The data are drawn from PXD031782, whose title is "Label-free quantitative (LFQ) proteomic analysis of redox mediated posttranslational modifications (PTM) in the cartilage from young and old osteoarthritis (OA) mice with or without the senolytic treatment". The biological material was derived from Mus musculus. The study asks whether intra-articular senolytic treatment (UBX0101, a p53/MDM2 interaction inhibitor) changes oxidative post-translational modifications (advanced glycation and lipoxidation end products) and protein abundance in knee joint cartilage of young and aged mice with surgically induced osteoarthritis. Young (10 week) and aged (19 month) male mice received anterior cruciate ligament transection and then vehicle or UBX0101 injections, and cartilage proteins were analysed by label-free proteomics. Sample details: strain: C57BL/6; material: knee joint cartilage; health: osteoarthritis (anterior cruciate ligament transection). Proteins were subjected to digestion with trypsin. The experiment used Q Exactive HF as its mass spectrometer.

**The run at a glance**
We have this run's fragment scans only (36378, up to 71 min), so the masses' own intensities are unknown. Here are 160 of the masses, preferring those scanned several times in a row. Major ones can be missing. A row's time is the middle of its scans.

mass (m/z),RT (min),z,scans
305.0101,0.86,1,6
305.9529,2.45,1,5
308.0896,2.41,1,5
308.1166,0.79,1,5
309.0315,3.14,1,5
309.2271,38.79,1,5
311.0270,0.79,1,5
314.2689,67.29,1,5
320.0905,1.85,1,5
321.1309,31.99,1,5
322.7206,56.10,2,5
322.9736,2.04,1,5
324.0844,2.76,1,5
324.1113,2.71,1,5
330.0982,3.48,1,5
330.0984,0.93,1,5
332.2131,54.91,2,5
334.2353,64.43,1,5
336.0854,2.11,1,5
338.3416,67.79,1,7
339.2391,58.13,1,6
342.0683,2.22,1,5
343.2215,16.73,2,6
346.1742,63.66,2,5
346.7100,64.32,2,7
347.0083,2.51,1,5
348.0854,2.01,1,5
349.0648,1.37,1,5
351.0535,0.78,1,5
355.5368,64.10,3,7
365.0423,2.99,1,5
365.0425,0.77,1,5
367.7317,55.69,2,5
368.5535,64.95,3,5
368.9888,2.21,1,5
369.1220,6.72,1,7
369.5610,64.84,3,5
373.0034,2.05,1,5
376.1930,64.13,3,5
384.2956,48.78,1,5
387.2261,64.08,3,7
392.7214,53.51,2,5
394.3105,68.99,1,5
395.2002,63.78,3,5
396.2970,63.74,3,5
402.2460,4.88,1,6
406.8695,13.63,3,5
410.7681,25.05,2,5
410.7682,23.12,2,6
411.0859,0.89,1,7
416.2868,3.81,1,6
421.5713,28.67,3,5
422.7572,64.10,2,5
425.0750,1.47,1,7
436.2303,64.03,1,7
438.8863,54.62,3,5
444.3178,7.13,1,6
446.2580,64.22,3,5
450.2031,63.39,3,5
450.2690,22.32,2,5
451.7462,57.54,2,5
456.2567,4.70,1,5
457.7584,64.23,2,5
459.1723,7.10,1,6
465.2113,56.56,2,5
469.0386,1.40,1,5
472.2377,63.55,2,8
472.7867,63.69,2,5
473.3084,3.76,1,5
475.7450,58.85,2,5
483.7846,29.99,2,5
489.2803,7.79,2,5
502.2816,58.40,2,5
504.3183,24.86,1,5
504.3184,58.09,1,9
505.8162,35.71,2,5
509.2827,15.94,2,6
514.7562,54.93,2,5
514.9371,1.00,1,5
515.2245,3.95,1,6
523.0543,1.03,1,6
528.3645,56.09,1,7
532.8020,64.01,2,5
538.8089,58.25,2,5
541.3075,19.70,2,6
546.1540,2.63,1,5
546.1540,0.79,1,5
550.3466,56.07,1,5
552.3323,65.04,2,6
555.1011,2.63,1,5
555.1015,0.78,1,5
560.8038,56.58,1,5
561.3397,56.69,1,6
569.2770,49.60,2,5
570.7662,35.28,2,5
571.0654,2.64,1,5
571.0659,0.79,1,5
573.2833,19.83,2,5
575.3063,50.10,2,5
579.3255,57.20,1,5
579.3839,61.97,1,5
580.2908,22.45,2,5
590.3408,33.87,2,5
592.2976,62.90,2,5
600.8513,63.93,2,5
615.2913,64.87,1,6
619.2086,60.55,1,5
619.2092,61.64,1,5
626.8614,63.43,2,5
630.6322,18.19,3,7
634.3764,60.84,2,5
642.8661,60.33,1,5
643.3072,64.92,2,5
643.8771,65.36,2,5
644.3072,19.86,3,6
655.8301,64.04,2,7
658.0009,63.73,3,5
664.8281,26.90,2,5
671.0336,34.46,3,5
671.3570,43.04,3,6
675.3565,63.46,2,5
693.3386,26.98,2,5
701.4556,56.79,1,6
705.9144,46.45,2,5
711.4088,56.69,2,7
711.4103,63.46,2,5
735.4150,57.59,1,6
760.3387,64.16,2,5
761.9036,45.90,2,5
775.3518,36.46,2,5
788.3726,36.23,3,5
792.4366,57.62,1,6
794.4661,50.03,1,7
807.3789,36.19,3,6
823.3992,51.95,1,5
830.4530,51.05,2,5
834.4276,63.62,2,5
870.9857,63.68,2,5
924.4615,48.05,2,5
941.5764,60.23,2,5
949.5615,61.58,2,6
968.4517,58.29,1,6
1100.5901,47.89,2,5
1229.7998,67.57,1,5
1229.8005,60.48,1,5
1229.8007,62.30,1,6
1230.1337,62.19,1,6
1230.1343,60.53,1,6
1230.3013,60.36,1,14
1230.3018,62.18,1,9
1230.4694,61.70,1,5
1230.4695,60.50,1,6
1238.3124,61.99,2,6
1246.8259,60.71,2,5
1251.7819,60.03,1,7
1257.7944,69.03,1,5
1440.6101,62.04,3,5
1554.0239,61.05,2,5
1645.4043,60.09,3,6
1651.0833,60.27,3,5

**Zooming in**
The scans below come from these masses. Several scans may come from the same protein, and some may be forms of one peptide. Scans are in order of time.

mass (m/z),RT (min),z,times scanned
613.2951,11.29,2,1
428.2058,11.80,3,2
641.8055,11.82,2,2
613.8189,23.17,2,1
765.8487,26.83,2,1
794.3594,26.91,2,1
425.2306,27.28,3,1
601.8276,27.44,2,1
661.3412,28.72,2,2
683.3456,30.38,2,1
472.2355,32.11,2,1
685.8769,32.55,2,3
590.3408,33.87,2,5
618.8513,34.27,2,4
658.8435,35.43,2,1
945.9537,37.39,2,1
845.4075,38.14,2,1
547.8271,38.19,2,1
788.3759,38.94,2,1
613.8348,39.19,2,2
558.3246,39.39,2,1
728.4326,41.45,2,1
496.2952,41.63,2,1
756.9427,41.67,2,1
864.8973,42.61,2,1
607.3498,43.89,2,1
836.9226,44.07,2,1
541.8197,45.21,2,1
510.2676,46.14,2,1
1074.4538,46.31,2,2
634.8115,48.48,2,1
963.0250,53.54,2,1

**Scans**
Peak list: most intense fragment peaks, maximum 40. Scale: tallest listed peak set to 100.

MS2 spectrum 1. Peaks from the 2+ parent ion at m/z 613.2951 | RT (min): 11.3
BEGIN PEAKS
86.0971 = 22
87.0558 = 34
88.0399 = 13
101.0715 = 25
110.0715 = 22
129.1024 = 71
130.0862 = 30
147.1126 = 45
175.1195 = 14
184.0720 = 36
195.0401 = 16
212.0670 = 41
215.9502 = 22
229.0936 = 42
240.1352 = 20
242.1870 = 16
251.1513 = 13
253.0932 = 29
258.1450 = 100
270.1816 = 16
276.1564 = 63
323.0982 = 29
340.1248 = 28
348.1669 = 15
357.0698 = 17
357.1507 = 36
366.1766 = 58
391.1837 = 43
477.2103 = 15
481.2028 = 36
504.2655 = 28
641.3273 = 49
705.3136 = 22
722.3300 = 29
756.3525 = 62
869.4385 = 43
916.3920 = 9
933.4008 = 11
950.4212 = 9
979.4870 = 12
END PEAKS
Assignments: 147.1126 (y1 +K), 276.1564 (y2 +E), 391.1837 (y3 +D), 504.2655 (y4 +I), 641.3273 (y5 +H), 756.3525 (y6 +D), 869.4385 (y7 +I), 229.0936 (b2 +NN), 357.1507 (b3 +Q), 722.3300 (b6 +IDH), 129.1024 (y1-H2O), 130.0862 (y1-NH3), 258.1450 (y2-H2O), 979.4870 (y8-H2O), 212.0670 (b2-NH3), 340.1248 (b3-NH3), 933.4008 (b8-NH3), 87.0558 (a1), 251.1513 (HI internal), 253.0932 (DH internal), 366.1766 (IDH internal), 481.2028 (DHID internal), 86.0971 (immonium L/I), 88.0399 (immonium D), 101.0715 (immonium Q), 110.0715 (immonium H)
Peptide: NNQIDHIDEK
Conf.: almost certain
Also possible: nothing close
Protein: Lumican (Lum, P51885)

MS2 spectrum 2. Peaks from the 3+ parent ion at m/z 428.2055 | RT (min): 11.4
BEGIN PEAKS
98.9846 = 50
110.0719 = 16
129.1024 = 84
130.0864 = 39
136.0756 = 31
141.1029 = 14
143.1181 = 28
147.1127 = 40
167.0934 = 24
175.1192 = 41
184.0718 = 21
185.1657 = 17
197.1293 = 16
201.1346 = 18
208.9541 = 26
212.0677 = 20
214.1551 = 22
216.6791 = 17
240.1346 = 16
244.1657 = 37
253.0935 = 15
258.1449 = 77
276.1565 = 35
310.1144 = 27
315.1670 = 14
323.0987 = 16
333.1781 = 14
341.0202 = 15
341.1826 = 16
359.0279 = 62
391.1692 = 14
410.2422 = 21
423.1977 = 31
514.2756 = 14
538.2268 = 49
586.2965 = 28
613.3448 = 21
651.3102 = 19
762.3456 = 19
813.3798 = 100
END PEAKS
Assignments: 147.1127 (y1 +K), 276.1565 (y2 +E), 813.3798 (y6), 129.1024 (y1-H2O), 130.0864 (y1-NH3), 258.1449 (y2-H2O), 212.0677 (b2-NH3), 423.1977 (IDH(+57.02) internal), 538.2268 (DH(+57.02)ID internal), 110.0719 (immonium H)
Peptide: NNQIDH(+57.02)IDEK
Conf.: less likely
Also possible: NNQIDHIDE(+57.02)K, less likely
Localization is not certain.
Protein: Lumican (Lum, P51885), if the peptide is right

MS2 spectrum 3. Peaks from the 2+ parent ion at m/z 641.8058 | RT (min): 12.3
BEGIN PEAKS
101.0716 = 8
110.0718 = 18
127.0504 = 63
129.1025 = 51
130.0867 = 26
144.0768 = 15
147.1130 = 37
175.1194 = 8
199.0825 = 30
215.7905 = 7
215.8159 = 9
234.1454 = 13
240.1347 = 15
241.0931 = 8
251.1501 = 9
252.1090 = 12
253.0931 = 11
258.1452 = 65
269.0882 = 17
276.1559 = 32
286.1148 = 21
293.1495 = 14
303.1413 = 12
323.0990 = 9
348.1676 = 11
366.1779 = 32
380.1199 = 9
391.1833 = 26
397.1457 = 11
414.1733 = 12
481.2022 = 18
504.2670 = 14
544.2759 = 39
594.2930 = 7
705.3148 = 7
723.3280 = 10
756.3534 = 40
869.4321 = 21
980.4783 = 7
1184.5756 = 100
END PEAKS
Relative to scan 1, this peptide measures about 57.02 Da heavier. The peaks in common include that scan's y1, y2, y3, y4, y6 and y7. Moved by the same mass: that scan's b2 to 286.1148, b3 to 414.1733.
Assignments: 147.1130 (y1 +K), 276.1559 (y2 +E), 391.1833 (y3 +D), 504.2670 (y4 +I), 756.3534 (y6 +DH), 869.4321 (y7 +I), 286.1148 (b2 +(+57.02)-NN), 414.1733 (b3 +Q), 129.1025 (y1-H2O), 130.0867 (y1-NH3), 258.1452 (y2-H2O), 980.4783 (y8-NH3), 269.0882 (b2-NH3), 397.1457 (b3-NH3), 144.0768 (a1), 251.1501 (HI internal), 253.0931 (DH internal), 366.1779 (IDH internal), 481.2022 (DHID internal), 101.0716 (immonium Q), 110.0718 (immonium H)
Peptide: (+57.02)-NNQIDHIDEK
Conf.: more likely than not
Also possible: nothing close
Protein: Lumican (Lum, P51885), if the peptide is right

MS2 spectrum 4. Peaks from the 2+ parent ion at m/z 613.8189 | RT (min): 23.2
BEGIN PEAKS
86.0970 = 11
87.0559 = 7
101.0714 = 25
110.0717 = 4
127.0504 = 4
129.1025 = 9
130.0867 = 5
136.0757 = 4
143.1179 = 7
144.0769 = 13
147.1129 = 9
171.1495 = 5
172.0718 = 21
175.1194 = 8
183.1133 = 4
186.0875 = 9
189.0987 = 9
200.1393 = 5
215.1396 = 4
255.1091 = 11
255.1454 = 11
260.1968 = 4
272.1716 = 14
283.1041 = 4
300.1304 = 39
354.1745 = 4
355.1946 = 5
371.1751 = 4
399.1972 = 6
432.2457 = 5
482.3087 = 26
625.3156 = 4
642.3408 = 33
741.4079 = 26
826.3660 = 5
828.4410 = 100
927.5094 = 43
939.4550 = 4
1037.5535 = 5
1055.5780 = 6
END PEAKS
Assignments: 175.1194 (y1 +R), 272.1716 (y2 +P), 482.3087 (y4 +PL), 642.3408 (y5 +C(+57.02)), 741.4079 (y6 +V), 828.4410 (y7 +S), 927.5094 (y8 +V), 172.0718 (b2 +(+57.02)-GG), 300.1304 (b3 +Q), 399.1972 (b4 +V), 255.1454 (y2-NH3), 625.3156 (y5-NH3), 1037.5535 (y9-H2O), 283.1041 (b3-NH3), 87.0559 (a1), 144.0769 (a2), 186.0875 (GQ internal), 371.1751 (C(+57.02)PL internal), 86.0970 (immonium L/I), 101.0714 (immonium Q)
Peptide: (+57.02)-GGQVSVC(+57.02)PLPR
Conf.: more likely than not
Also possible: nothing close
Protein: Integrin alpha-M (Itgam, P05555), if the peptide is right

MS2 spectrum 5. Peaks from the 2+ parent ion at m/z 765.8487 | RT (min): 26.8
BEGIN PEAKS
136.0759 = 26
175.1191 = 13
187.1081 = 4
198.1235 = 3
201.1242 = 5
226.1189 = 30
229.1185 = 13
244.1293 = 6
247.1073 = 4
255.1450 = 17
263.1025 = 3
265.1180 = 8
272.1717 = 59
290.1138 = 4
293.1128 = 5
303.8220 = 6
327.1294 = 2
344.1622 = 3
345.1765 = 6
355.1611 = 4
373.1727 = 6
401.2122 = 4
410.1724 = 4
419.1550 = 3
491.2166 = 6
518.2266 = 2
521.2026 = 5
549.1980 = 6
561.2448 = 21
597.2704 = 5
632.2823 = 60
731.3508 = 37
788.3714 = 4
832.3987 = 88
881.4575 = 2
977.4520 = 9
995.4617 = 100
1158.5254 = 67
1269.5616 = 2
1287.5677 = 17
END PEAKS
Assignments: 175.1191 (y1 +R), 272.1717 (y2 +P), 401.2122 (y3 +E), 561.2448 (y4 +C(+57.02)), 632.2823 (y5 +A), 731.3508 (y6 +V), 832.3987 (y7 +T), 995.4617 (y8 +Y), 1158.5254 (y9 +Y), 1287.5677 (y10 +E), 244.1293 (b3 +GSV), 373.1727 (b4 +E), 255.1450 (y2-NH3), 977.4520 (y8-H2O), 1269.5616 (y10-H2O), 226.1189 (b3-H2O), 355.1611 (b4-H2O), 518.2266 (b5-H2O), 345.1765 (a4), 187.1081 (SV internal), 201.1242 (TV internal), 229.1185 (VE internal), 247.1073 (YT-H2O internal), 265.1180 (YT internal), 293.1128 (EY internal), 136.0759 (immonium Y)
Peptide: GSVEYYTVAC(+57.02)EPR
Conf.: almost certain
Also possible: nothing close
Protein: Ear6 protein (Ear6, Q923L7)

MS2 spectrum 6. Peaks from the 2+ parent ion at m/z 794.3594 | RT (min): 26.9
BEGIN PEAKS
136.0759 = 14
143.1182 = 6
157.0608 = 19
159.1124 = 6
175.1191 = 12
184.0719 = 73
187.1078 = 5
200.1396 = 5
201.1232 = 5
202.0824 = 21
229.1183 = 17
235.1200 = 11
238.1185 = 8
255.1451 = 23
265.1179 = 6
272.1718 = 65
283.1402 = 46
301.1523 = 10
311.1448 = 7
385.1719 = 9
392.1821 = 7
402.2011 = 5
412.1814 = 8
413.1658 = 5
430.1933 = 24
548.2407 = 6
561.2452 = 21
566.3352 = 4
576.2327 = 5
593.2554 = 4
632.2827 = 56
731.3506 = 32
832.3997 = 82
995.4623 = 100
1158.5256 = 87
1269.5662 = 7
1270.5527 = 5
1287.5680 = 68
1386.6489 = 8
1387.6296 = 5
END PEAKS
Against scan 5, the neutral mass is about 57.02 Da heavier. The peaks in common include scan 5's y2, y4, y5, y6, y7, y8, y9 and y10. Shifted by that mass: scan 5's b3 to 301.1523, b4 to 430.1933.
Assignments: 175.1191 (y1 +R), 272.1718 (y2 +P), 561.2452 (y4 +C(+57.02)E), 632.2827 (y5 +A), 731.3506 (y6 +V), 832.3997 (y7 +T), 995.4623 (y8 +Y), 1158.5256 (y9 +Y), 1287.5680 (y10 +E), 1386.6489 (y11 +V), 202.0824 (b2 +(+57.02)-GS), 301.1523 (b3 +V), 430.1933 (b4 +E), 593.2554 (b5 +Y), 255.1451 (y2-NH3), 1269.5662 (y10-H2O), 1270.5527 (y10-NH3), 184.0719 (b2-H2O), 283.1402 (b3-H2O), 412.1814 (b4-H2O), 402.2011 (a4), 159.1124 (SV-CO internal), 187.1078 (SV internal), 201.1232 (TV internal), 229.1183 (VE internal), 265.1179 (YT internal), 392.1821 (VEY internal), 136.0759 (immonium Y)
Peptide: (+57.02)-GSVEYYTVAC(+57.02)EPR
Conf.: about even
Also possible: nothing close
Protein: Ear6 protein (Ear6, Q923L7), if the peptide is right

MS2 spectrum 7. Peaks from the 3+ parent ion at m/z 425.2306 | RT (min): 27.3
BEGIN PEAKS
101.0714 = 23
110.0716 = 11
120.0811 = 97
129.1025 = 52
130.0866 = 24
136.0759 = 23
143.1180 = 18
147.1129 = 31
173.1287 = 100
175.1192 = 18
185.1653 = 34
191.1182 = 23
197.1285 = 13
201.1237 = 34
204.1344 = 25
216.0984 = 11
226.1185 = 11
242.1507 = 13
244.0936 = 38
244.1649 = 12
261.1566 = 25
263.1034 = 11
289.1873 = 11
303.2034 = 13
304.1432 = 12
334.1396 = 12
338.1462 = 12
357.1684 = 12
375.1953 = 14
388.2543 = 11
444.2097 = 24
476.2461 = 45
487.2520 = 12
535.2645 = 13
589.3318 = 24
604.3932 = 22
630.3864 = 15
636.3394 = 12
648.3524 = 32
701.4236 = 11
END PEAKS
Assignments: 147.1129 (y1 +K), 261.1566 (y2 +N), 375.1953 (y3 +N), 476.2461 (y4 +T), 589.3318 (y5 +L), 201.1237 (b2 +SL), 444.2097 (b4 +QD), 129.1025 (y1-H2O), 130.0866 (y1-NH3), 173.1287 (a2), 101.0714 (immonium Q)
Peptide: SLQDLQLTNNK
Conf.: almost certain
Also possible: nothing close
Protein: Lumican (Lum, P51885)

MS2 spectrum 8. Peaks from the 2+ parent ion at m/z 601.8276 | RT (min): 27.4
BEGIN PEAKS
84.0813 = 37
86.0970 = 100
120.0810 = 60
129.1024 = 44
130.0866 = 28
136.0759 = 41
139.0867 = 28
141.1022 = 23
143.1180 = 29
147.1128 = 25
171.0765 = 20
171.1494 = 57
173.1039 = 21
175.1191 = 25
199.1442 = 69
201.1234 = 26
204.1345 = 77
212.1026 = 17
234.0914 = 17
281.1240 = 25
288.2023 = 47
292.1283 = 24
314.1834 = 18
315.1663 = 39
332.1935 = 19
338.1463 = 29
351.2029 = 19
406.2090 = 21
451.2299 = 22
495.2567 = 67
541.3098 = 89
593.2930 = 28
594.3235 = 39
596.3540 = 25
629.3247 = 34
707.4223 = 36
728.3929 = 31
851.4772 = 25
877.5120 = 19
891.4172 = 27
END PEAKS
Assignments: 147.1128 (y1 +K), 204.1345 (y2 +G), 332.1935 (y3 +Q), 495.2567 (y4 +Y), 594.3235 (y5 +V), 877.5120 (y8 +GLL), 212.1026 (b2 +(+57.02)-GP), 129.1024 (y1-H2O), 130.0866 (y1-NH3), 314.1834 (y3-H2O), 315.1663 (y3-NH3), 84.0813 (immonium K-NH3), 86.0970 (immonium L/I), 136.0759 (immonium Y)
Peptide: (+57.02)-GPNGLLVYQGK
Conf.: more likely than not
Also possible: nothing close
Protein: NADH-cytochrome b5 reductase 3 (Cyb5r3, Q9DCN2), if the peptide is right

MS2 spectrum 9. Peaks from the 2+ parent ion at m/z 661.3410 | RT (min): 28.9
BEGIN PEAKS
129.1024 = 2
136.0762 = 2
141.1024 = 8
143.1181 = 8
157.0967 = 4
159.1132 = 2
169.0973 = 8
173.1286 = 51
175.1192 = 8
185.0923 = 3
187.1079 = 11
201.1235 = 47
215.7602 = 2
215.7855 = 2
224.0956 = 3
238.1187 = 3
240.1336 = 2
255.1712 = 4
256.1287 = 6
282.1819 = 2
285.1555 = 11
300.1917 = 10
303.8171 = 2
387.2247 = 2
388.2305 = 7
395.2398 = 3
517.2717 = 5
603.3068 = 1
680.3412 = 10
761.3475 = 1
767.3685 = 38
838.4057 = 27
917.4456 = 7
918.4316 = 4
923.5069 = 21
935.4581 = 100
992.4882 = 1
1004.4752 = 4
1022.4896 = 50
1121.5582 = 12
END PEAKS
Assignments: 175.1192 (y1 +R), 388.2305 (y3 +NV), 517.2717 (y4 +E), 680.3412 (y5 +Y), 767.3685 (y6 +S), 838.4057 (y7 +A), 935.4581 (y8 +P), 1022.4896 (y9 +S), 1121.5582 (y10 +V), 201.1235 (b2 +SL), 300.1917 (b3 +V), 387.2247 (b4 +S), 917.4456 (y8-H2O), 918.4316 (y8-NH3), 1004.4752 (y9-H2O), 282.1819 (b3-H2O), 173.1286 (a2), 141.1024 (PA-CO internal), 157.0967 (SP-CO internal), 159.1132 (VS-CO internal), 169.0973 (PA internal), 185.0923 (SP internal), 187.1079 (VS internal), 238.1187 (SPA-H2O internal), 256.1287 (SPA internal), 136.0762 (immonium Y)
Peptide: SLVSPASYENVR
Conf.: almost certain
Also possible: nothing close
Protein: Ras-related C3 botulinum toxin substrate 2 (Rac2, Q05144)

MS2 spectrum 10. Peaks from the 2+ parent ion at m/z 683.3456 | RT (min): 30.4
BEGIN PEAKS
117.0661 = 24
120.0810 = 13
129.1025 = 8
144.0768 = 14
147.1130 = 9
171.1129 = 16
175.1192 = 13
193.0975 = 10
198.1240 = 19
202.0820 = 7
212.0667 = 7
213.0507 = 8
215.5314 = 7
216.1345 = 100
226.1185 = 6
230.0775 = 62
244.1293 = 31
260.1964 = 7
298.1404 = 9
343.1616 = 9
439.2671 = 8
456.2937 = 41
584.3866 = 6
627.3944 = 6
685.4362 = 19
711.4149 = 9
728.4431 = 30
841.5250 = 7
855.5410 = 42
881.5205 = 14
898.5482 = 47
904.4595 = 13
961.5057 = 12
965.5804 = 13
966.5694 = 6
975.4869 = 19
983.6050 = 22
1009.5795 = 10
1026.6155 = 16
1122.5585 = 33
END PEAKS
Assignments: 147.1130 (y1 +K), 260.1964 (y2 +L), 904.4595 (y7), 975.4869 (y8 +A), 1122.5585 (y9 +F), 244.1293 (b2 +(+57.02)-SV), 129.1025 (y1-H2O), 226.1185 (b2-H2O), 117.0661 (a1), 216.1345 (a2), 120.0810 (immonium F)
Peptide: (+57.02)-SVFAC(+57.02)QEQVLK
Conf.: about even
Also possible: nothing close
Protein: Integrin alpha-M (Itgam, P05555), if the peptide is right

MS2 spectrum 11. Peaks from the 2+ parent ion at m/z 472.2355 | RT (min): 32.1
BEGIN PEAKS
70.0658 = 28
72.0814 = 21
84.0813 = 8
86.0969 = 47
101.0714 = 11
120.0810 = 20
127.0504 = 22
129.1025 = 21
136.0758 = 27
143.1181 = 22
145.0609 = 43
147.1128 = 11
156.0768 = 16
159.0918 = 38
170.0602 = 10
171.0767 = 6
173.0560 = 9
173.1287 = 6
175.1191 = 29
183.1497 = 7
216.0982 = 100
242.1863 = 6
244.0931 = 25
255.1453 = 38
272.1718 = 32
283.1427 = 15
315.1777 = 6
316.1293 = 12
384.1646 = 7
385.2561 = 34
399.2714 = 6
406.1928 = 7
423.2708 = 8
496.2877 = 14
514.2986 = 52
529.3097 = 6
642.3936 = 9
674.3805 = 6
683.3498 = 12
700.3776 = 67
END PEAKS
Assignments: 175.1191 (y1 +R), 272.1718 (y2 +P), 385.2561 (y3 +I), 514.2986 (y4 +E), 700.3776 (y5 +W), 173.0560 (b1 +(+57.02)-D), 244.0931 (b2 +A), 255.1453 (y2-NH3), 496.2877 (y4-H2O), 683.3498 (y5-NH3), 145.0609 (a1), 216.0982 (a2), 316.1293 (WE internal), 70.0658 (immonium P), 86.0969 (immonium L/I), 159.0918 (immonium W)
Peptide: (+57.02)-DAWEIPR
Conf.: highly likely
Also possible: nothing close
Protein: Tyrosine-protein kinase Lyn (Lyn, P25911) (or a close relative)

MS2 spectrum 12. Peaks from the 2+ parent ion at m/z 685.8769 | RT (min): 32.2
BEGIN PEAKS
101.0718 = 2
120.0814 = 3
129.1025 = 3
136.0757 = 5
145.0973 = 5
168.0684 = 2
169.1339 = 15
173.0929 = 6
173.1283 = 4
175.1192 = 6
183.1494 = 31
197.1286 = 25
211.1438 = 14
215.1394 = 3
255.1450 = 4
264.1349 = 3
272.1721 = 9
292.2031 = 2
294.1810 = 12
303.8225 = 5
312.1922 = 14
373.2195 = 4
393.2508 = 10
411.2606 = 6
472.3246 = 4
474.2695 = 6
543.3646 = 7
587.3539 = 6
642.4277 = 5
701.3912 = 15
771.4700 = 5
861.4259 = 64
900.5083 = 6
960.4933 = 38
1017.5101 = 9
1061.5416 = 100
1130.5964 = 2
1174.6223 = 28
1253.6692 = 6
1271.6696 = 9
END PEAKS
Assignments: 175.1192 (y1 +R), 272.1721 (y2 +P), 373.2195 (y3 +T), 474.2695 (y4 +T), 587.3539 (y5 +L), 701.3912 (y6 +N), 861.4259 (y7 +C(+57.02)), 960.4933 (y8 +V), 1061.5416 (y9 +T), 1174.6223 (y10 +I), 1271.6696 (y11 +P), 197.1286 (b2 +VP), 411.2606 (b4 +IT), 255.1450 (y2-NH3), 1253.6692 (y11-H2O), 292.2031 (b3-H2O), 393.2508 (b4-H2O), 169.1339 (a2), 183.1494 (PI-CO internal), 211.1438 (PI internal), 215.1394 (IT internal), 294.1810 (PIT-H2O internal), 312.1922 (PIT internal)
Peptide: VPITVC(+57.02)NLTTPR
Conf.: almost certain
Also possible: nothing close
Protein: Ear6 protein (Ear6, Q923L7)

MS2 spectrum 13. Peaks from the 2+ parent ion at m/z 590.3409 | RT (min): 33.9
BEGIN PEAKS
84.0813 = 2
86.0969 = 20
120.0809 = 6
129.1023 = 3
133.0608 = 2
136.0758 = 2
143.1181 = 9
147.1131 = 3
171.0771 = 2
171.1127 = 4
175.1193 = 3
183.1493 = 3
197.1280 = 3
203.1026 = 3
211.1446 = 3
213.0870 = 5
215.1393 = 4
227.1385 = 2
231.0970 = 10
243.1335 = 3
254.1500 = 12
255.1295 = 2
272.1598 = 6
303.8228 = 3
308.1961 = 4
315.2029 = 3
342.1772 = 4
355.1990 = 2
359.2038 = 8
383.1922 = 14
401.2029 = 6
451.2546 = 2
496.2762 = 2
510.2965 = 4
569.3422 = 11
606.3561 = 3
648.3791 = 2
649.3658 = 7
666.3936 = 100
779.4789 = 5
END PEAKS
Assignments: 175.1193 (y1 +R), 359.2038 (y3 +PS), 569.3422 (y5 +PI), 666.3936 (y6 +P), 779.4789 (y7 +I), 171.1127 (b2 +GL), 272.1598 (b3 +T), 401.2029 (b4 +E), 342.1772 (y3-NH3), 648.3791 (y6-H2O), 649.3658 (y6-NH3), 254.1500 (b3-H2O), 383.1922 (b4-H2O), 496.2762 (b5-H2O), 143.1181 (a2), 183.1493 (IP-CO internal), 197.1280 (LT-H2O internal), 203.1026 (TE-CO internal), 211.1446 (IP internal), 213.0870 (TE-H2O internal), 215.1393 (LT internal), 231.0970 (TE internal), 243.1335 (EI internal), 308.1961 (IPP internal), 86.0969 (immonium L/I)
Peptide: GLTEIPPIPSR
Conf.: almost certain
Also possible: nothing close
Protein: Keratocan (Kera, O35367)

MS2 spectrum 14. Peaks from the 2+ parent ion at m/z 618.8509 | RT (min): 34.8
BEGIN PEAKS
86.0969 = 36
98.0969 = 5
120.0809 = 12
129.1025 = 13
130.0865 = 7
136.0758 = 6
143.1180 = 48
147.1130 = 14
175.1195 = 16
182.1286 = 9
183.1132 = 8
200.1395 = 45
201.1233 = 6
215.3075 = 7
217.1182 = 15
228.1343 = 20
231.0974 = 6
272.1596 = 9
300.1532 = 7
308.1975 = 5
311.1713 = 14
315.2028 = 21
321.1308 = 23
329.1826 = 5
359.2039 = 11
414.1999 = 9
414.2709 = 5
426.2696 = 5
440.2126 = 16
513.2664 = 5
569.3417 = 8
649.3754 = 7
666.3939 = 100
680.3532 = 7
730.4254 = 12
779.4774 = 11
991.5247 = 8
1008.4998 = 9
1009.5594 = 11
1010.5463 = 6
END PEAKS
Compared with scan 13, this peptide measures about 57.02 Da heavier. The peaks in common include that scan's y1, y3, y5, y6 and y7. Moved by the same mass: scan 13's b2 to 228.1343, b3 to 329.1826.
Assignments: 175.1195 (y1 +R), 359.2039 (y3 +PS), 569.3417 (y5 +PI), 666.3939 (y6 +P), 779.4774 (y7 +I), 1009.5594 (y9 +TE), 228.1343 (b2 +(+57.02)-GL), 329.1826 (b3 +T), 311.1713 (b3-H2O), 440.2126 (b4-H2O), 200.1395 (a2), 231.0974 (TE internal), 308.1975 (IPP internal), 86.0969 (immonium L/I)
Peptide: (+57.02)-GLTEIPPIPSR
Conf.: more likely than not
Also possible: nothing close
Protein: Keratocan (Kera, O35367), if the peptide is right

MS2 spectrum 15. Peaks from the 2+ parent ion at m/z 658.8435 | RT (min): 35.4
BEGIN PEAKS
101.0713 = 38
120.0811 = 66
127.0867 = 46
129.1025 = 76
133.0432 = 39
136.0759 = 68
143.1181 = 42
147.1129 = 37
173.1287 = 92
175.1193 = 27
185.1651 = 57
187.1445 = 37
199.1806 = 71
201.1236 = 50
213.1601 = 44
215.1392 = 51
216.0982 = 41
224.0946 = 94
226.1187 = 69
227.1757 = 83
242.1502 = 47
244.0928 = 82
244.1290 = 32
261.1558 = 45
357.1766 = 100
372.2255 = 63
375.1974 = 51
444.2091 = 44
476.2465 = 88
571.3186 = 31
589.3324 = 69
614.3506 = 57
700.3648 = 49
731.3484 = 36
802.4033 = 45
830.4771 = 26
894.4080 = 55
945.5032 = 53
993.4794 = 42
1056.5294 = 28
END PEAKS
Against scan 7, this peptide measures about 43.00 Da heavier. Recurring here: scan 7's y1, y2, y3, y4 and y5. Moved by the same mass: scan 7's b2 to 244.1290.
Assignments: 147.1129 (y1 +K), 261.1558 (y2 +N), 375.1974 (y3 +N), 476.2465 (y4 +T), 589.3324 (y5 +L), 830.4771 (y7 +LQ), 945.5032 (y8 +D), 244.1290 (b2 +(+43.01)-SL), 1056.5294 (b9), 129.1025 (y1-H2O), 571.3186 (y5-H2O), 700.3648 (y6-NH3), 226.1187 (b2-H2O), 357.1766 (LQD internal), 101.0713 (immonium Q)
Peptide: (+43.01)-SLQDLQLTNNK
Conf.: highly likely
Also possible: nothing close
Protein: Lumican (Lum, P51885)

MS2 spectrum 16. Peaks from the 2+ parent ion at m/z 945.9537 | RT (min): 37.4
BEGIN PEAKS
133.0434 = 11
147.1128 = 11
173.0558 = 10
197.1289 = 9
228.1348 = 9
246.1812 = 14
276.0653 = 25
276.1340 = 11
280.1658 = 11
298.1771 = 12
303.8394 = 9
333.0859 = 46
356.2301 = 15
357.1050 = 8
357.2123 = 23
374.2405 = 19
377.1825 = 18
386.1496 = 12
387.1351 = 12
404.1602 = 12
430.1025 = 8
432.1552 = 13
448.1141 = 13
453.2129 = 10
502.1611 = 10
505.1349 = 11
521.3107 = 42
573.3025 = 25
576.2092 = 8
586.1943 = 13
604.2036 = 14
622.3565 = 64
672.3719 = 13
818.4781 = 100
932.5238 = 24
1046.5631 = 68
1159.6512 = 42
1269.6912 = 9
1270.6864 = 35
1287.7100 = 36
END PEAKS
Assignments: 147.1128 (y1 +K), 246.1812 (y2 +V), 374.2405 (y3 +Q), 521.3107 (y4 +F), 622.3565 (y5 +T), 818.4781 (y7 +PV), 932.5238 (y8 +N), 1046.5631 (y9 +N), 1159.6512 (y10 +I), 1287.7100 (y11 +Q), 173.0558 (b2 +GD), 333.0859 (b3 +C(+57.02)), 448.1141 (b4 +D), 505.1349 (b5 +G), 604.2036 (b6 +V), 356.2301 (y3-H2O), 357.2123 (y3-NH3), 1269.6912 (y11-H2O), 1270.6864 (y11-NH3), 430.1025 (b4-H2O), 586.1943 (b6-H2O), 576.2092 (a6), 197.1289 (PV internal), 228.1348 (VQ internal), 276.0653 (DC(+57.02) internal), 276.1340 (FQ internal), 280.1658 (PVT-H2O internal), 298.1771 (PVT internal), 377.1825 (TFQ internal), 432.1552 (C(+57.02)DGV internal), 573.3025 (PVTFQ internal), 672.3719 (PVTFQV internal), 133.0434 (immonium C(cam))
Peptide: GDC(+57.02)DGVQINNPVTFQVK
Conf.: almost certain
Also possible: nothing close
Protein: Integrin beta-2 (Itgb2, P11835)

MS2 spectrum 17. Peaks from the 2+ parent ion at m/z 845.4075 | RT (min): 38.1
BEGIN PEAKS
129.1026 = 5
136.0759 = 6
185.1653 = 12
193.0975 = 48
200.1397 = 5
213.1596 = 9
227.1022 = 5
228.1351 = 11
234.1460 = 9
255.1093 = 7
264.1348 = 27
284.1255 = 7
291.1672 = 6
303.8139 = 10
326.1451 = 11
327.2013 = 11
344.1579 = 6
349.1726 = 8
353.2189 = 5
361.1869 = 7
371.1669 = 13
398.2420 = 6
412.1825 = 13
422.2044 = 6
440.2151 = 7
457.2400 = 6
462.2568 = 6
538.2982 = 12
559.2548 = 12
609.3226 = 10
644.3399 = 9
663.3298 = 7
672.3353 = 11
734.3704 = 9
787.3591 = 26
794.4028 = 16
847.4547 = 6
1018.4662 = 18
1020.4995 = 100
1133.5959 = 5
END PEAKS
Assignments: 291.1672 (y3 +SGK), 663.3298 (y7), 734.3704 (y8 +A), 847.4547 (y9 +I), 129.1026 (y1-H2O), 371.1669 (b3-H2O), 193.0975 (a1), 264.1348 (a2), 361.1869 (a3), 136.0759 (immonium Y)
Peptide: (+57.02)-YAPSGFYIASGDISGK
Conf.: less likely
Also possible: nothing close
Protein: WD repeat-containing protein 1 (Wdr1, O88342), if the peptide is right

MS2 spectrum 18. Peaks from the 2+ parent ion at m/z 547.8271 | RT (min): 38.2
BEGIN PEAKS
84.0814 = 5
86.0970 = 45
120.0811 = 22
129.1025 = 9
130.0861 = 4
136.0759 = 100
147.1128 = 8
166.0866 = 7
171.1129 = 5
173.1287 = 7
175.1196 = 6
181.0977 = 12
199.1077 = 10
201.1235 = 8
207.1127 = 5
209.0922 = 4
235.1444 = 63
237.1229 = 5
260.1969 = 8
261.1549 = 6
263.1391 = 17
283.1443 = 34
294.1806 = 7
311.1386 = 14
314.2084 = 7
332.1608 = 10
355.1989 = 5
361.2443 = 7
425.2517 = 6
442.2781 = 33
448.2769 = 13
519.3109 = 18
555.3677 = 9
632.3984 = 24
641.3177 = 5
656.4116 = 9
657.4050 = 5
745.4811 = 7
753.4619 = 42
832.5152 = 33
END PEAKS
Assignments: 147.1128 (y1 +K), 260.1969 (y2 +L), 361.2443 (y3 +T), 448.2769 (y4 +S), 519.3109 (y5 +A), 632.3984 (y6 +L), 745.4811 (y7 +I), 832.5152 (y8 +S), 263.1391 (b2 +VY), 129.1025 (y1-H2O), 130.0861 (y1-NH3), 332.1608 (b3-H2O), 235.1444 (a2), 173.1287 (SI-CO internal), 201.1235 (SI internal), 314.2084 (SIL internal), 84.0814 (immonium K-NH3), 86.0970 (immonium L/I), 136.0759 (immonium Y)
Peptide: VYSILASTLK
Conf.: almost certain
Also possible: nothing close
Protein: WD repeat-containing protein 1 (Wdr1, O88342)

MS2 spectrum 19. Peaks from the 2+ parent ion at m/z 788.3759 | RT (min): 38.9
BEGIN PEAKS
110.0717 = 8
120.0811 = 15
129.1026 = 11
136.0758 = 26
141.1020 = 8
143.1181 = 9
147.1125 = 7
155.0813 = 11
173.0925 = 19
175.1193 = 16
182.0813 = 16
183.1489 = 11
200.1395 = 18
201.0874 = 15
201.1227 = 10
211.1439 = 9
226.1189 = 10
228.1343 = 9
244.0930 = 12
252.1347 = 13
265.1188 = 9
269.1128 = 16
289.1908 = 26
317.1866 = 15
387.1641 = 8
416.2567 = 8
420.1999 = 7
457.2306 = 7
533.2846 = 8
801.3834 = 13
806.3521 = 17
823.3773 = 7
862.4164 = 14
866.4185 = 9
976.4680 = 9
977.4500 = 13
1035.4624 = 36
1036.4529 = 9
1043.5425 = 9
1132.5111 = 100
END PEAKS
Assignments: 182.0813 (y1 +Y), 269.1128 (y2 +S), 801.3834 (y7), 201.0874 (b2 +AE), 1043.5425 (y9-H2O), 173.0925 (a2), 420.1999 (HGPQ internal), 110.0717 (immonium H), 120.0811 (immonium F), 136.0758 (immonium Y)
Peptide: AEQDAFIHGPQLSY
Conf.: more likely than not
Also possible: nothing close
Protein: Keratocan (Kera, O35367), if the peptide is right

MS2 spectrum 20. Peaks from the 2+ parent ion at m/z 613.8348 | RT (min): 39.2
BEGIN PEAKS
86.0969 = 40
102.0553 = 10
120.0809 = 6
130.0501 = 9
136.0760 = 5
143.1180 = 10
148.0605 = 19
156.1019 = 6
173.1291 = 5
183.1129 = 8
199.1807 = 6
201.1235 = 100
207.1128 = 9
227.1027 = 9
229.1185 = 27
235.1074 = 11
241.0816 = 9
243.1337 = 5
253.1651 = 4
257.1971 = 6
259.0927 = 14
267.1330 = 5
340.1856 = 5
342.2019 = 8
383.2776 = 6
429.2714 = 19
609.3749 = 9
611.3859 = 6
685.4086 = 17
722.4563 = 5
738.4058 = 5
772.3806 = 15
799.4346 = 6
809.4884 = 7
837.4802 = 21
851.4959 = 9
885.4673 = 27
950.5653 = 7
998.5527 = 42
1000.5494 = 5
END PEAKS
Assignments: 148.0605 (y1 +E), 772.3806 (y6), 885.4673 (y7 +L), 998.5527 (y8 +L), 229.1185 (b2 +DI), 342.2019 (b3 +L), 611.3859 (b5 +LR), 837.4802 (b7 +PE), 950.5653 (b8 +L), 130.0501 (y1-H2O), 259.0927 (y2-H2O), 201.1235 (a2), 809.4884 (a7), 227.1027 (PE internal), 243.1337 (EL internal), 340.1856 (PEL internal), 383.2776 (LLR internal), 86.0969 (immonium L/I), 102.0553 (immonium E)
Peptide: DILLRPELEE
Conf.: almost certain
Also possible: nothing close
Protein: NADH-cytochrome b5 reductase 3 (Cyb5r3, Q9DCN2)

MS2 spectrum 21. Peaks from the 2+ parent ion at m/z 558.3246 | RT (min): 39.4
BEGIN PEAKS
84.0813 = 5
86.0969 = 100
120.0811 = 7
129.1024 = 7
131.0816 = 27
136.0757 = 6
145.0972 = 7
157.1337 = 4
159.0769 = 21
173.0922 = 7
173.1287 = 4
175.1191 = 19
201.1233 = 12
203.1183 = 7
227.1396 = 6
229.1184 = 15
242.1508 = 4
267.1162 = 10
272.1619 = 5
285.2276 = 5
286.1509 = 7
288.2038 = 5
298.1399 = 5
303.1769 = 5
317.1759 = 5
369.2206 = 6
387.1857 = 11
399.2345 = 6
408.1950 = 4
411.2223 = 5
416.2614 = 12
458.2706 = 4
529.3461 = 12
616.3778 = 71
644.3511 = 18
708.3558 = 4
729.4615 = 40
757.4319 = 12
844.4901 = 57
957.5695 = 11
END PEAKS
Assignments: 175.1191 (y1 +R), 303.1769 (y2 +Q), 416.2614 (y3 +L), 529.3461 (y4 +I), 616.3778 (y5 +S), 729.4615 (y6 +I), 844.4901 (y7 +D), 957.5695 (y8 +I), 159.0769 (b2 +SA), 272.1619 (b3 +I), 387.1857 (b4 +D), 286.1509 (y2-NH3), 399.2345 (y3-NH3), 131.0816 (a2), 173.1287 (IS-CO internal), 201.1233 (IS internal), 229.1184 (ID internal), 242.1508 (LQ internal), 86.0969 (immonium L/I)
Peptide: SAIDISILQR
Conf.: almost certain
Also possible: nothing close
Protein: Engulfment and cell motility protein 1 (Elmo1, Q8BPU7)

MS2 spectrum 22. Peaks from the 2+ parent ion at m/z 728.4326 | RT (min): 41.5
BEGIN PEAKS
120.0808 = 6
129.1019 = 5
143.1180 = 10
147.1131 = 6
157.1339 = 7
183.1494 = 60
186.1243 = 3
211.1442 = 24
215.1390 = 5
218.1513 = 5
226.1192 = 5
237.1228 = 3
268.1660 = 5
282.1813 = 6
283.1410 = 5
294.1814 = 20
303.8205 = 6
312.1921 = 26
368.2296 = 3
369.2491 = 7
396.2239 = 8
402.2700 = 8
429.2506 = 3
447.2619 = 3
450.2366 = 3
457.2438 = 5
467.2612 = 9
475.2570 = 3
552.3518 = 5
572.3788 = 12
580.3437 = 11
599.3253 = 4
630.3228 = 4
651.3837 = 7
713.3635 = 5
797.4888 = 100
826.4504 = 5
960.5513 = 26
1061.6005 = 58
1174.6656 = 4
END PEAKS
Assignments: 147.1131 (y1 +K), 218.1513 (y2 +A), 402.2700 (y4 +AL), 572.3788 (y6 +GL), 797.4888 (y8 +PQ), 960.5513 (y9 +Y), 1061.6005 (y10 +T), 282.1813 (b3 +LAP), 129.1019 (y1-H2O), 157.1339 (a2), 183.1494 (PI-CO internal), 211.1442 (PI internal), 215.1390 (IT internal), 226.1192 (PQ internal), 283.1410 (PQG internal), 294.1814 (PIT-H2O internal), 312.1921 (PIT internal), 369.2491 (LALA internal), 396.2239 (PQGL internal), 467.2612 (PQGLA internal), 475.2570 (PITY internal), 580.3437 (PQGLAL internal)
Peptide: LAPITYPQGLALAK
Conf.: almost certain
Also possible: nothing close
Protein: Ras-related C3 botulinum toxin substrate 2 (Rac2, Q05144)

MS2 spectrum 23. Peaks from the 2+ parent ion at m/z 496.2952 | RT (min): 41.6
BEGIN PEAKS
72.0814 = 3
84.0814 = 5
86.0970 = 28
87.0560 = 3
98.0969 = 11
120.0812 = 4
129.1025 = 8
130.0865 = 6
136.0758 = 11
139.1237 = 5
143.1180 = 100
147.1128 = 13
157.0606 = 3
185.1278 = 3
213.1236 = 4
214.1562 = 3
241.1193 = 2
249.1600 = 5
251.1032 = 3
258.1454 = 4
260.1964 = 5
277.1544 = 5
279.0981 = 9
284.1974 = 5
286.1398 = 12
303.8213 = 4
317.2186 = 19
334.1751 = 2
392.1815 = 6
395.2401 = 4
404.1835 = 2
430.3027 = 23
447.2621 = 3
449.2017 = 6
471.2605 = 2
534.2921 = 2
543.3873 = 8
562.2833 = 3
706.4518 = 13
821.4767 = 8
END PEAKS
Assignments: 147.1128 (y1 +K), 260.1964 (y2 +L), 317.2186 (y3 +G), 430.3027 (y4 +L), 543.3873 (y5 +I), 706.4518 (y6 +Y), 821.4767 (y7 +D), 286.1398 (b2 +(+57.02)-LD), 449.2017 (b3 +Y), 562.2833 (b4 +I), 129.1025 (y1-H2O), 130.0865 (y1-NH3), 143.1180 (a1), 258.1454 (a2), 534.2921 (a4), 249.1600 (YI-CO internal), 251.1032 (DY-CO internal), 277.1544 (YI internal), 279.0981 (DY internal), 284.1974 (ILG internal), 392.1815 (DYI internal), 447.2621 (YILG internal), 84.0814 (immonium K-NH3), 86.0970 (immonium L/I), 136.0758 (immonium Y)
Peptide: (+57.02)-LDYILGLK
Conf.: highly likely
Also possible: nothing close
Protein: Small ribosomal subunit protein uS4 (Rps9, Q6ZWN5)

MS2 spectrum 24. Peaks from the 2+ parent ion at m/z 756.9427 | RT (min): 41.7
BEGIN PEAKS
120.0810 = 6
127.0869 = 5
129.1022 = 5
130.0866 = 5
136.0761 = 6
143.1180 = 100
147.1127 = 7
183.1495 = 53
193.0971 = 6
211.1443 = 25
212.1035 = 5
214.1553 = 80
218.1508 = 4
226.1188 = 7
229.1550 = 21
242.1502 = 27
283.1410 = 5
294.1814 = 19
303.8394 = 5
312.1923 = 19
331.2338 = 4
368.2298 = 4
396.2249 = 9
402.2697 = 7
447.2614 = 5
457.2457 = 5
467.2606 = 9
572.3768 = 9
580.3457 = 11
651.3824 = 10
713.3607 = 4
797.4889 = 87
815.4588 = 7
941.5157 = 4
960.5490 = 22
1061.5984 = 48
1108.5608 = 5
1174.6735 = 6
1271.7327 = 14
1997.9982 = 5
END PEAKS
Compared with scan 22, the neutral mass is about 57.02 Da heavier. Shared peaks include that scan's y1, y2, y4, y6, y8, y9 and y10.
Assignments: 147.1127 (y1 +K), 218.1508 (y2 +A), 331.2338 (y3 +L), 402.2697 (y4 +A), 572.3768 (y6 +GL), 797.4889 (y8 +PQ), 960.5490 (y9 +Y), 1061.5984 (y10 +T), 1174.6735 (y11 +I), 1271.7327 (y12 +P), 242.1502 (b2 +(+57.02)-LA), 941.5157 (b8), 129.1022 (y1-H2O), 130.0866 (y1-NH3), 143.1180 (a1), 214.1553 (a2), 183.1495 (PI-CO internal), 211.1443 (PI internal), 226.1188 (PQ internal), 283.1410 (PQG internal), 294.1814 (PIT-H2O internal), 312.1923 (PIT internal), 396.2249 (PQGL internal), 467.2606 (PQGLA internal), 580.3457 (PQGLAL internal), 136.0761 (immonium Y)
Peptide: (+57.02)-LAPITYPQGLALAK
Conf.: more likely than not
Also possible: nothing close
Protein: Ras-related C3 botulinum toxin substrate 2 (Rac2, Q05144), if the peptide is right

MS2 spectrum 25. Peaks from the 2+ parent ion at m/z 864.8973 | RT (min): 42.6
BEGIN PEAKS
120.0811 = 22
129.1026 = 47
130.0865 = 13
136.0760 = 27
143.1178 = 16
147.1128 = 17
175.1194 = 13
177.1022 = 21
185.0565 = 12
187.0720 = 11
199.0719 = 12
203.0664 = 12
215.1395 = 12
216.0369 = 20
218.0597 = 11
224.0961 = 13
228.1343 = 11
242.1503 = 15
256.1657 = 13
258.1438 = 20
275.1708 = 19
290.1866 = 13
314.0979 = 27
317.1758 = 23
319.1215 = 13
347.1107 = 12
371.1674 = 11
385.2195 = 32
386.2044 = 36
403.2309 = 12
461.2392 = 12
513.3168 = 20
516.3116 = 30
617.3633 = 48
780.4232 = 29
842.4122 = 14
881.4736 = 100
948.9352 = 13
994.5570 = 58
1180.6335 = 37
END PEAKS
Assignments: 147.1128 (y1 +K), 275.1708 (y2 +Q), 403.2309 (y3 +Q), 516.3116 (y4 +L), 617.3633 (y5 +T), 780.4232 (y6 +Y), 881.4736 (y7 +T), 994.5570 (y8 +I), 1180.6335 (y9 +W), 203.0664 (b2 +DS), 129.1026 (y1-H2O), 130.0865 (y1-NH3), 258.1438 (y2-NH3), 385.2195 (y3-H2O), 386.2044 (y3-NH3), 185.0565 (b2-H2O), 314.0979 (b3-H2O), 187.0720 (EG internal), 215.1395 (IT internal), 218.0597 (GC(+57.02) internal), 242.1503 (LQ internal), 136.0760 (immonium Y)
Peptide: DSEGC(+57.02)WITYTLQQK
Conf.: almost certain
Also possible: nothing close
Protein: Integrin beta-2 (Itgb2, P11835)

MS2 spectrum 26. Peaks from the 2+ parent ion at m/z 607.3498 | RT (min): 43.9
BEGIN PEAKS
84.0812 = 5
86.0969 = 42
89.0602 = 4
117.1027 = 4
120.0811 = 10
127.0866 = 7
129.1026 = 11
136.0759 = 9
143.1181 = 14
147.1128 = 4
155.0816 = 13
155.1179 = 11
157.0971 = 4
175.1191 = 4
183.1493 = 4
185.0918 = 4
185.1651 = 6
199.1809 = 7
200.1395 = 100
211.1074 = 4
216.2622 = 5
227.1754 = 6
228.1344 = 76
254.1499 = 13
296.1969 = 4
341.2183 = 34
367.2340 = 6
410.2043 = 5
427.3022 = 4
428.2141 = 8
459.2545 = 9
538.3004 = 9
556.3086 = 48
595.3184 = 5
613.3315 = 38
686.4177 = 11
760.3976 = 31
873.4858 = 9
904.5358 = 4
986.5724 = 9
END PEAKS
Assignments: 147.1128 (y1 +K), 459.2545 (y5), 556.3086 (y6 +P), 613.3315 (y7 +G), 760.3976 (y8 +F), 873.4858 (y9 +L), 986.5724 (y10 +L), 228.1344 (b2 +(+57.02)-GI), 341.2183 (b3 +L), 129.1026 (y1-H2O), 538.3004 (y6-H2O), 595.3184 (y7-H2O), 200.1395 (a2), 127.0866 (GP-CO internal), 155.0816 (GP internal), 199.1809 (IL-CO internal), 227.1754 (IL internal), 410.2043 (PPGTG internal), 84.0812 (immonium K-NH3), 86.0969 (immonium L/I), 120.0811 (immonium F)
Peptide: (+57.02)-GILLFGPPGTGK
Conf.: more likely than not
Also possible: nothing close
Protein: Vacuolar protein sorting-associated protein 4A (Vps4a, Q8VEJ9) (or a close relative), if the peptide is right

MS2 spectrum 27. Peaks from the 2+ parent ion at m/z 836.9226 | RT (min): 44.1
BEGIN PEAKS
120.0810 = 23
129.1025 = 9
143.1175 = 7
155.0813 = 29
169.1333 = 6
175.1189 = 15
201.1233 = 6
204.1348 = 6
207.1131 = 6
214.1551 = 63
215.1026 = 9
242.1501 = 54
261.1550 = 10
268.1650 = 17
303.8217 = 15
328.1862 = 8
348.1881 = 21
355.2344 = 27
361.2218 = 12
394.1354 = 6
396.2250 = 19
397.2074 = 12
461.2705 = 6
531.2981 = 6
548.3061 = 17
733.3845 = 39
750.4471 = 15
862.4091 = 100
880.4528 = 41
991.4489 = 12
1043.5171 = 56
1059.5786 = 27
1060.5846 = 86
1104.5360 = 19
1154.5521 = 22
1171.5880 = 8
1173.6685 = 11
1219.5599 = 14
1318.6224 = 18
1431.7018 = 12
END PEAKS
Assignments: 204.1348 (y2 +GK), 261.1550 (y3 +G), 348.1881 (y4 +S), 461.2705 (y5 +L), 548.3061 (y6 +S), 733.3845 (y8 +GQ), 880.4528 (y9 +F), 1043.5171 (y10 +Y), 1171.5880 (y11 +Q), 129.1025 (y1-H2O), 1154.5521 (y11-NH3), 207.1131 (a2), 268.1650 (PGL internal), 396.2250 (PGLQ internal), 120.0810 (immonium F)
Peptide: FSPGLQYFGQSLSGGK
Conf.: almost certain
Also possible: nothing close
Protein: Integrin alpha-M (Itgam, P05555)

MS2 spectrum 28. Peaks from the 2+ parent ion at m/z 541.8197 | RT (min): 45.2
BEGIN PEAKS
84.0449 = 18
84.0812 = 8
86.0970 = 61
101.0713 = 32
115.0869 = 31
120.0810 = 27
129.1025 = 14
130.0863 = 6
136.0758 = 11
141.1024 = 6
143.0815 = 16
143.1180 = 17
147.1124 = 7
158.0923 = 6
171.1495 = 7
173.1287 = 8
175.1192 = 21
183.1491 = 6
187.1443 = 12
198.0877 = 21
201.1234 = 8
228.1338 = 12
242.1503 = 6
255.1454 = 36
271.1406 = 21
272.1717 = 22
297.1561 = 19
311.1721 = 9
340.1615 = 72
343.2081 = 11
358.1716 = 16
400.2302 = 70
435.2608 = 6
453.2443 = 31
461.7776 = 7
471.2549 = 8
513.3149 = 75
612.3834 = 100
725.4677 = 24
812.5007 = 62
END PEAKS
Assignments: 175.1192 (y1 +R), 272.1717 (y2 +P), 343.2081 (y3 +A), 400.2302 (y4 +G), 513.3149 (y5 +L), 612.3834 (y6 +V), 725.4677 (y7 +L), 812.5007 (y8 +S), 143.0815 (b1 +(+43.01)-V), 271.1406 (b2 +Q), 358.1716 (b3 +S), 471.2549 (b4 +L), 158.0923 (y1-NH3), 255.1454 (y2-NH3), 461.7776 (y9-H2O^2+), 340.1615 (b3-H2O), 453.2443 (b4-H2O), 115.0869 (a1), 173.1287 (SL-CO internal), 201.1234 (SL internal), 242.1503 (LGA internal), 84.0449 (immonium Q-NH3), 86.0970 (immonium L/I), 101.0713 (immonium Q)
Peptide: (+43.01)-VQSLVLGAPR
Conf.: highly likely
Also possible: nothing close
Protein: Integrin alpha-M (Itgam, P05555)

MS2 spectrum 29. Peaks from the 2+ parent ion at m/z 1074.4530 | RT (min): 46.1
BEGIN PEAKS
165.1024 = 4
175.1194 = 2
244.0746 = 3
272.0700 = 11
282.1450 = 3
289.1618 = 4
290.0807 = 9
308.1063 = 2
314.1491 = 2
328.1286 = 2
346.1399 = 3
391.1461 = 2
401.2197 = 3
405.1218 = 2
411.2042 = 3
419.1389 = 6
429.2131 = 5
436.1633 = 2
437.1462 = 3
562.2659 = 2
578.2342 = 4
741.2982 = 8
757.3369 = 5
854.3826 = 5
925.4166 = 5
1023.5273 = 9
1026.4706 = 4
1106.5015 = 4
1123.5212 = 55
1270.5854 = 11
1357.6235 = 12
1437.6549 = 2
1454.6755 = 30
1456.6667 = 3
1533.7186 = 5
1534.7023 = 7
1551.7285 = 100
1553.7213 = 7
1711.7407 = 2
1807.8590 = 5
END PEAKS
Assignments: 175.1194 (y1 +R), 289.1618 (y2 +N), 578.2342 (y4 +C(+57.02)E), 741.2982 (y5 +Y), 854.3826 (y6 +L), 925.4166 (y7 +A), 1026.4706 (y8 +T), 1123.5212 (y9 +P), 562.2659 (y9^2+), 1270.5854 (y10 +F), 1357.6235 (y11 +S), 1454.6755 (y12 +P), 1551.7285 (y13 +P), 1711.7407 (y14 +C(+57.02)), 290.0807 (b2 +EC(+57.02)), 437.1462 (b3 +F), 1106.5015 (y9-NH3), 1437.6549 (y12-NH3), 1533.7186 (y13-H2O), 1534.7023 (y13-NH3), 272.0700 (b2-H2O), 419.1389 (b3-H2O), 282.1450 (PPS internal), 308.1063 (C(+57.02)F internal), 429.2131 (PPSF internal)
Peptide: EC(+57.02)FC(+57.02)PPSFPTALYC(+57.02)ENR
Conf.: almost certain
Also possible: nothing close
Protein: Keratocan (Kera, O35367)

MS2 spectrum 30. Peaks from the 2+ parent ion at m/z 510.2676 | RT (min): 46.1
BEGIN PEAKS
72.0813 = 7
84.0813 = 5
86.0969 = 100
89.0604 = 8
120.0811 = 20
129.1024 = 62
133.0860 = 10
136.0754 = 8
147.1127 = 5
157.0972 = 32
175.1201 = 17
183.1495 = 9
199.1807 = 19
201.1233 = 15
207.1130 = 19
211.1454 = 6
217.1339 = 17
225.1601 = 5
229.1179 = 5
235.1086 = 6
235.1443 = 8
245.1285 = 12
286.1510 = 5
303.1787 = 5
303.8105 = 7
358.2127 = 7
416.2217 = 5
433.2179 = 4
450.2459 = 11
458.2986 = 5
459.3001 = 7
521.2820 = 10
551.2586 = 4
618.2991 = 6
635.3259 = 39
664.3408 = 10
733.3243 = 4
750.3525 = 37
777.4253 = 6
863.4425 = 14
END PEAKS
Assignments: 175.1201 (y1 +R), 303.1787 (y2 +Q), 450.2459 (y3 +F), 521.2820 (y4 +A), 635.3259 (y5 +N), 750.3525 (y6 +D), 863.4425 (y7 +L), 157.0972 (b1 +(+43.01)-L), 286.1510 (y2-NH3), 433.2179 (y3-NH3), 618.2991 (y5-NH3), 733.3243 (y6-NH3), 129.1024 (a1), 201.1233 (LD-CO internal), 229.1179 (LD internal), 86.0969 (immonium L/I), 120.0811 (immonium F)
Peptide: (+43.01)-LLDNAFQR
Conf.: highly likely
Also possible: nothing close
Protein: Keratocan (Kera, O35367)

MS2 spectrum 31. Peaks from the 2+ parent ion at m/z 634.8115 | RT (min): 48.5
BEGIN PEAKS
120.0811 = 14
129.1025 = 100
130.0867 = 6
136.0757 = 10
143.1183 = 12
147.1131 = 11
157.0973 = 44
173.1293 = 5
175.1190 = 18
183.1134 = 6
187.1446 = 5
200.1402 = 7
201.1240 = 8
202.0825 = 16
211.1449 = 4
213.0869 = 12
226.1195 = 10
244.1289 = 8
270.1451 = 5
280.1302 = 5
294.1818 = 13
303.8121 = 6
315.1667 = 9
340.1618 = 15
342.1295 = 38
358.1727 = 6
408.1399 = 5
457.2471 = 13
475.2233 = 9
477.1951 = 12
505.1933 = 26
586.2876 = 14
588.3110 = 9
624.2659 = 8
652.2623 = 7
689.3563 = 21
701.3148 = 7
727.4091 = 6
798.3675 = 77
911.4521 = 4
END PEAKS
Assignments: 147.1131 (y1 +K), 294.1818 (y2 +F), 457.2471 (y3 +Y), 586.2876 (y4 +E), 701.3148 (y5 +D), 798.3675 (y6 +P), 911.4521 (y7 +I), 157.0973 (b1 +(+43.01)-I), 244.1289 (b2 +S), 358.1727 (b3 +N), 130.0867 (y1-NH3), 226.1195 (b2-H2O), 340.1618 (b3-H2O), 129.1025 (a1), 202.0825 (SN internal), 211.1449 (IP internal), 213.0869 (PD internal), 315.1667 (SNI internal), 342.1295 (PDE internal), 408.1399 (DEY internal), 505.1933 (PDEY internal), 652.2623 (PDEYF internal), 120.0811 (immonium F), 136.0757 (immonium Y)
Peptide: (+43.01)-ISNIPDEYFK
Conf.: highly likely
Also possible: nothing close
Protein: Lumican (Lum, P51885)

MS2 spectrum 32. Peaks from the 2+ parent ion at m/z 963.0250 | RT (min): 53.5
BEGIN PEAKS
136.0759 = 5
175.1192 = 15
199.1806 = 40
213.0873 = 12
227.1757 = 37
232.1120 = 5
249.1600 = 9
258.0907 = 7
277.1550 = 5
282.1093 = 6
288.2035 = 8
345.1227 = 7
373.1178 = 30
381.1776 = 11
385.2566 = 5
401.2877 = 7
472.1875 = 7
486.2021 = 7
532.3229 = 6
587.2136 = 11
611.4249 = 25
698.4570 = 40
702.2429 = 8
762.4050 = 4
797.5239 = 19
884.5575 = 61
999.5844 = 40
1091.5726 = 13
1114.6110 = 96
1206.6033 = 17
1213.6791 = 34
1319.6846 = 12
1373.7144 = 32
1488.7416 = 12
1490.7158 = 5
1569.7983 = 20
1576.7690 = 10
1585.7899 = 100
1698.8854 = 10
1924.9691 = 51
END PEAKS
Assignments: 175.1192 (y1 +R), 288.2035 (y2 +L), 401.2877 (y3 +I), 611.4249 (y5 +PI), 698.4570 (y6 +S), 797.5239 (y7 +V), 884.5575 (y8 +S), 999.5844 (y9 +D), 1114.6110 (y10 +D), 1213.6791 (y11 +V), 1373.7144 (y12 +C(+57.02)), 1488.7416 (y13 +D), 1585.7899 (y14 +P), 1698.8854 (y15 +L), 227.1757 (b2 +LI), 199.1806 (a2), 213.0873 (PD internal), 373.1178 (PDC(+57.02) internal), 472.1875 (PDC(+57.02)V internal), 486.2021 (LPDC(+57.02) internal), 587.2136 (PDC(+57.02)VD internal), 702.2429 (PDC(+57.02)VDD internal)
Peptide: LILPDC(+57.02)VDDSVSPIILR
Conf.: almost certain
Also possible: nothing close
Protein: Integrin alpha-M (Itgam, P05555)
Likely interfering peptide: YIAPC(+57.02)LDSELTEFPLR [z=2] - 277.1550 (b2), 385.2566 (y3), 532.3229 (y4), 1091.5726 (y9), 1206.6033 (y10), 1319.6846 (y11), 1576.7690 (y13)

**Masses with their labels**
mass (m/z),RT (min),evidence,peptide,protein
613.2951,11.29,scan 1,NNQIDHIDEK,Lum
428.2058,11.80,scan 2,NNQIDH(+57.02)IDEK (only a guess),"Lum, if the peptide is right"
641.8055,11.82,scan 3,(+57.02)-NNQIDHIDEK (uncertain),"Lum, if the peptide is right"
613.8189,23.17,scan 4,(+57.02)-GGQVSVC(+57.02)PLPR (uncertain),"Itgam, if the peptide is right"
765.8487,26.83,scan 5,GSVEYYTVAC(+57.02)EPR,Ear6
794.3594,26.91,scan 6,(+57.02)-GSVEYYTVAC(+57.02)EPR (uncertain),"Ear6, if the peptide is right"
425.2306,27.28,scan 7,SLQDLQLTNNK,Lum
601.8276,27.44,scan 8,(+57.02)-GPNGLLVYQGK (uncertain),"Cyb5r3, if the peptide is right"
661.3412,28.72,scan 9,SLVSPASYENVR,Rac2
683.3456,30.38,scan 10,(+57.02)-SVFAC(+57.02)QEQVLK (uncertain),"Itgam, if the peptide is right"
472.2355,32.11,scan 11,(+57.02)-DAWEIPR,Lyn (or a close relative)
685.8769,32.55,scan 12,VPITVC(+57.02)NLTTPR,Ear6
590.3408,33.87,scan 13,GLTEIPPIPSR,Kera
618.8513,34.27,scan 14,(+57.02)-GLTEIPPIPSR (uncertain),"Kera, if the peptide is right"
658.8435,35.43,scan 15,(+43.01)-SLQDLQLTNNK,Lum
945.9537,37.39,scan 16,GDC(+57.02)DGVQINNPVTFQVK,Itgb2
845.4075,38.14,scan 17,(+57.02)-YAPSGFYIASGDISGK (only a guess),"Wdr1, if the peptide is right"
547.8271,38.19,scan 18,VYSILASTLK,Wdr1
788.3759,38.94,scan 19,AEQDAFIHGPQLSY (uncertain),"Kera, if the peptide is right"
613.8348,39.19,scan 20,DILLRPELEE,Cyb5r3
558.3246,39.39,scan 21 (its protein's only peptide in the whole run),SAIDISILQR,Elmo1 (rests on one peptide)
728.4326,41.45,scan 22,LAPITYPQGLALAK,Rac2
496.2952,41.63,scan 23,(+57.02)-LDYILGLK,Rps9
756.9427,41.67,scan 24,(+57.02)-LAPITYPQGLALAK (uncertain),"Rac2, if the peptide is right"
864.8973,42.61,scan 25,DSEGC(+57.02)WITYTLQQK,Itgb2
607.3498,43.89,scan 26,(+57.02)-GILLFGPPGTGK (uncertain),"Vps4a (or a close relative), if the peptide is right"
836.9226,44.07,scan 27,FSPGLQYFGQSLSGGK,Itgam
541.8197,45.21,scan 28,(+43.01)-VQSLVLGAPR,Itgam
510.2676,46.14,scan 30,(+43.01)-LLDNAFQR,Kera
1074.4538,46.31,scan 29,EC(+57.02)FC(+57.02)PPSFPTALYC(+57.02)ENR,Kera
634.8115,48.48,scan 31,(+43.01)-ISNIPDEYFK,Lum
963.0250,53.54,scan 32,LILPDC(+57.02)VDDSVSPIILR,Itgam

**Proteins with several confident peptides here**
- Scans 1, 7, 15 and 31: 3 peptides of Lumican (Lum, P51885). These scans cover residues 75-84, 138-148 and 217-226 of its 338 residues. Scans 2 and 3 may belong here too.
- Scans 5 and 12: 2 peptides of Ear6 protein (Ear6, Q923L7). These scans cover residues 101-112 and 124-136 of its 155 residues. Scan 6 may belong here too.
- Scans 9 and 22: 2 peptides of Ras-related C3 botulinum toxin substrate 2 (Rac2, Q05144). These scans cover residues 83-94 and 134-147 of its 192 residues. Scan 24 may belong here too.
- Scans 13, 29 and 30: 3 peptides of Keratocan (Kera, O35367). These scans cover residues 46-73 and 179-186 of its 351 residues. Scans 14 and 19 may belong here too.
- Scans 16 and 25: 2 peptides of Integrin beta-2 (Itgb2, P11835). These scans cover residues 399-415 and 668-681 of its 771 residues.
- Scans 27, 28 and 32: 3 peptides of Integrin alpha-M (Itgam, P05555). These scans cover residues 416-425, 576-591 and 716-732 of its 1153 residues. Scans 4 and 10 may belong here too.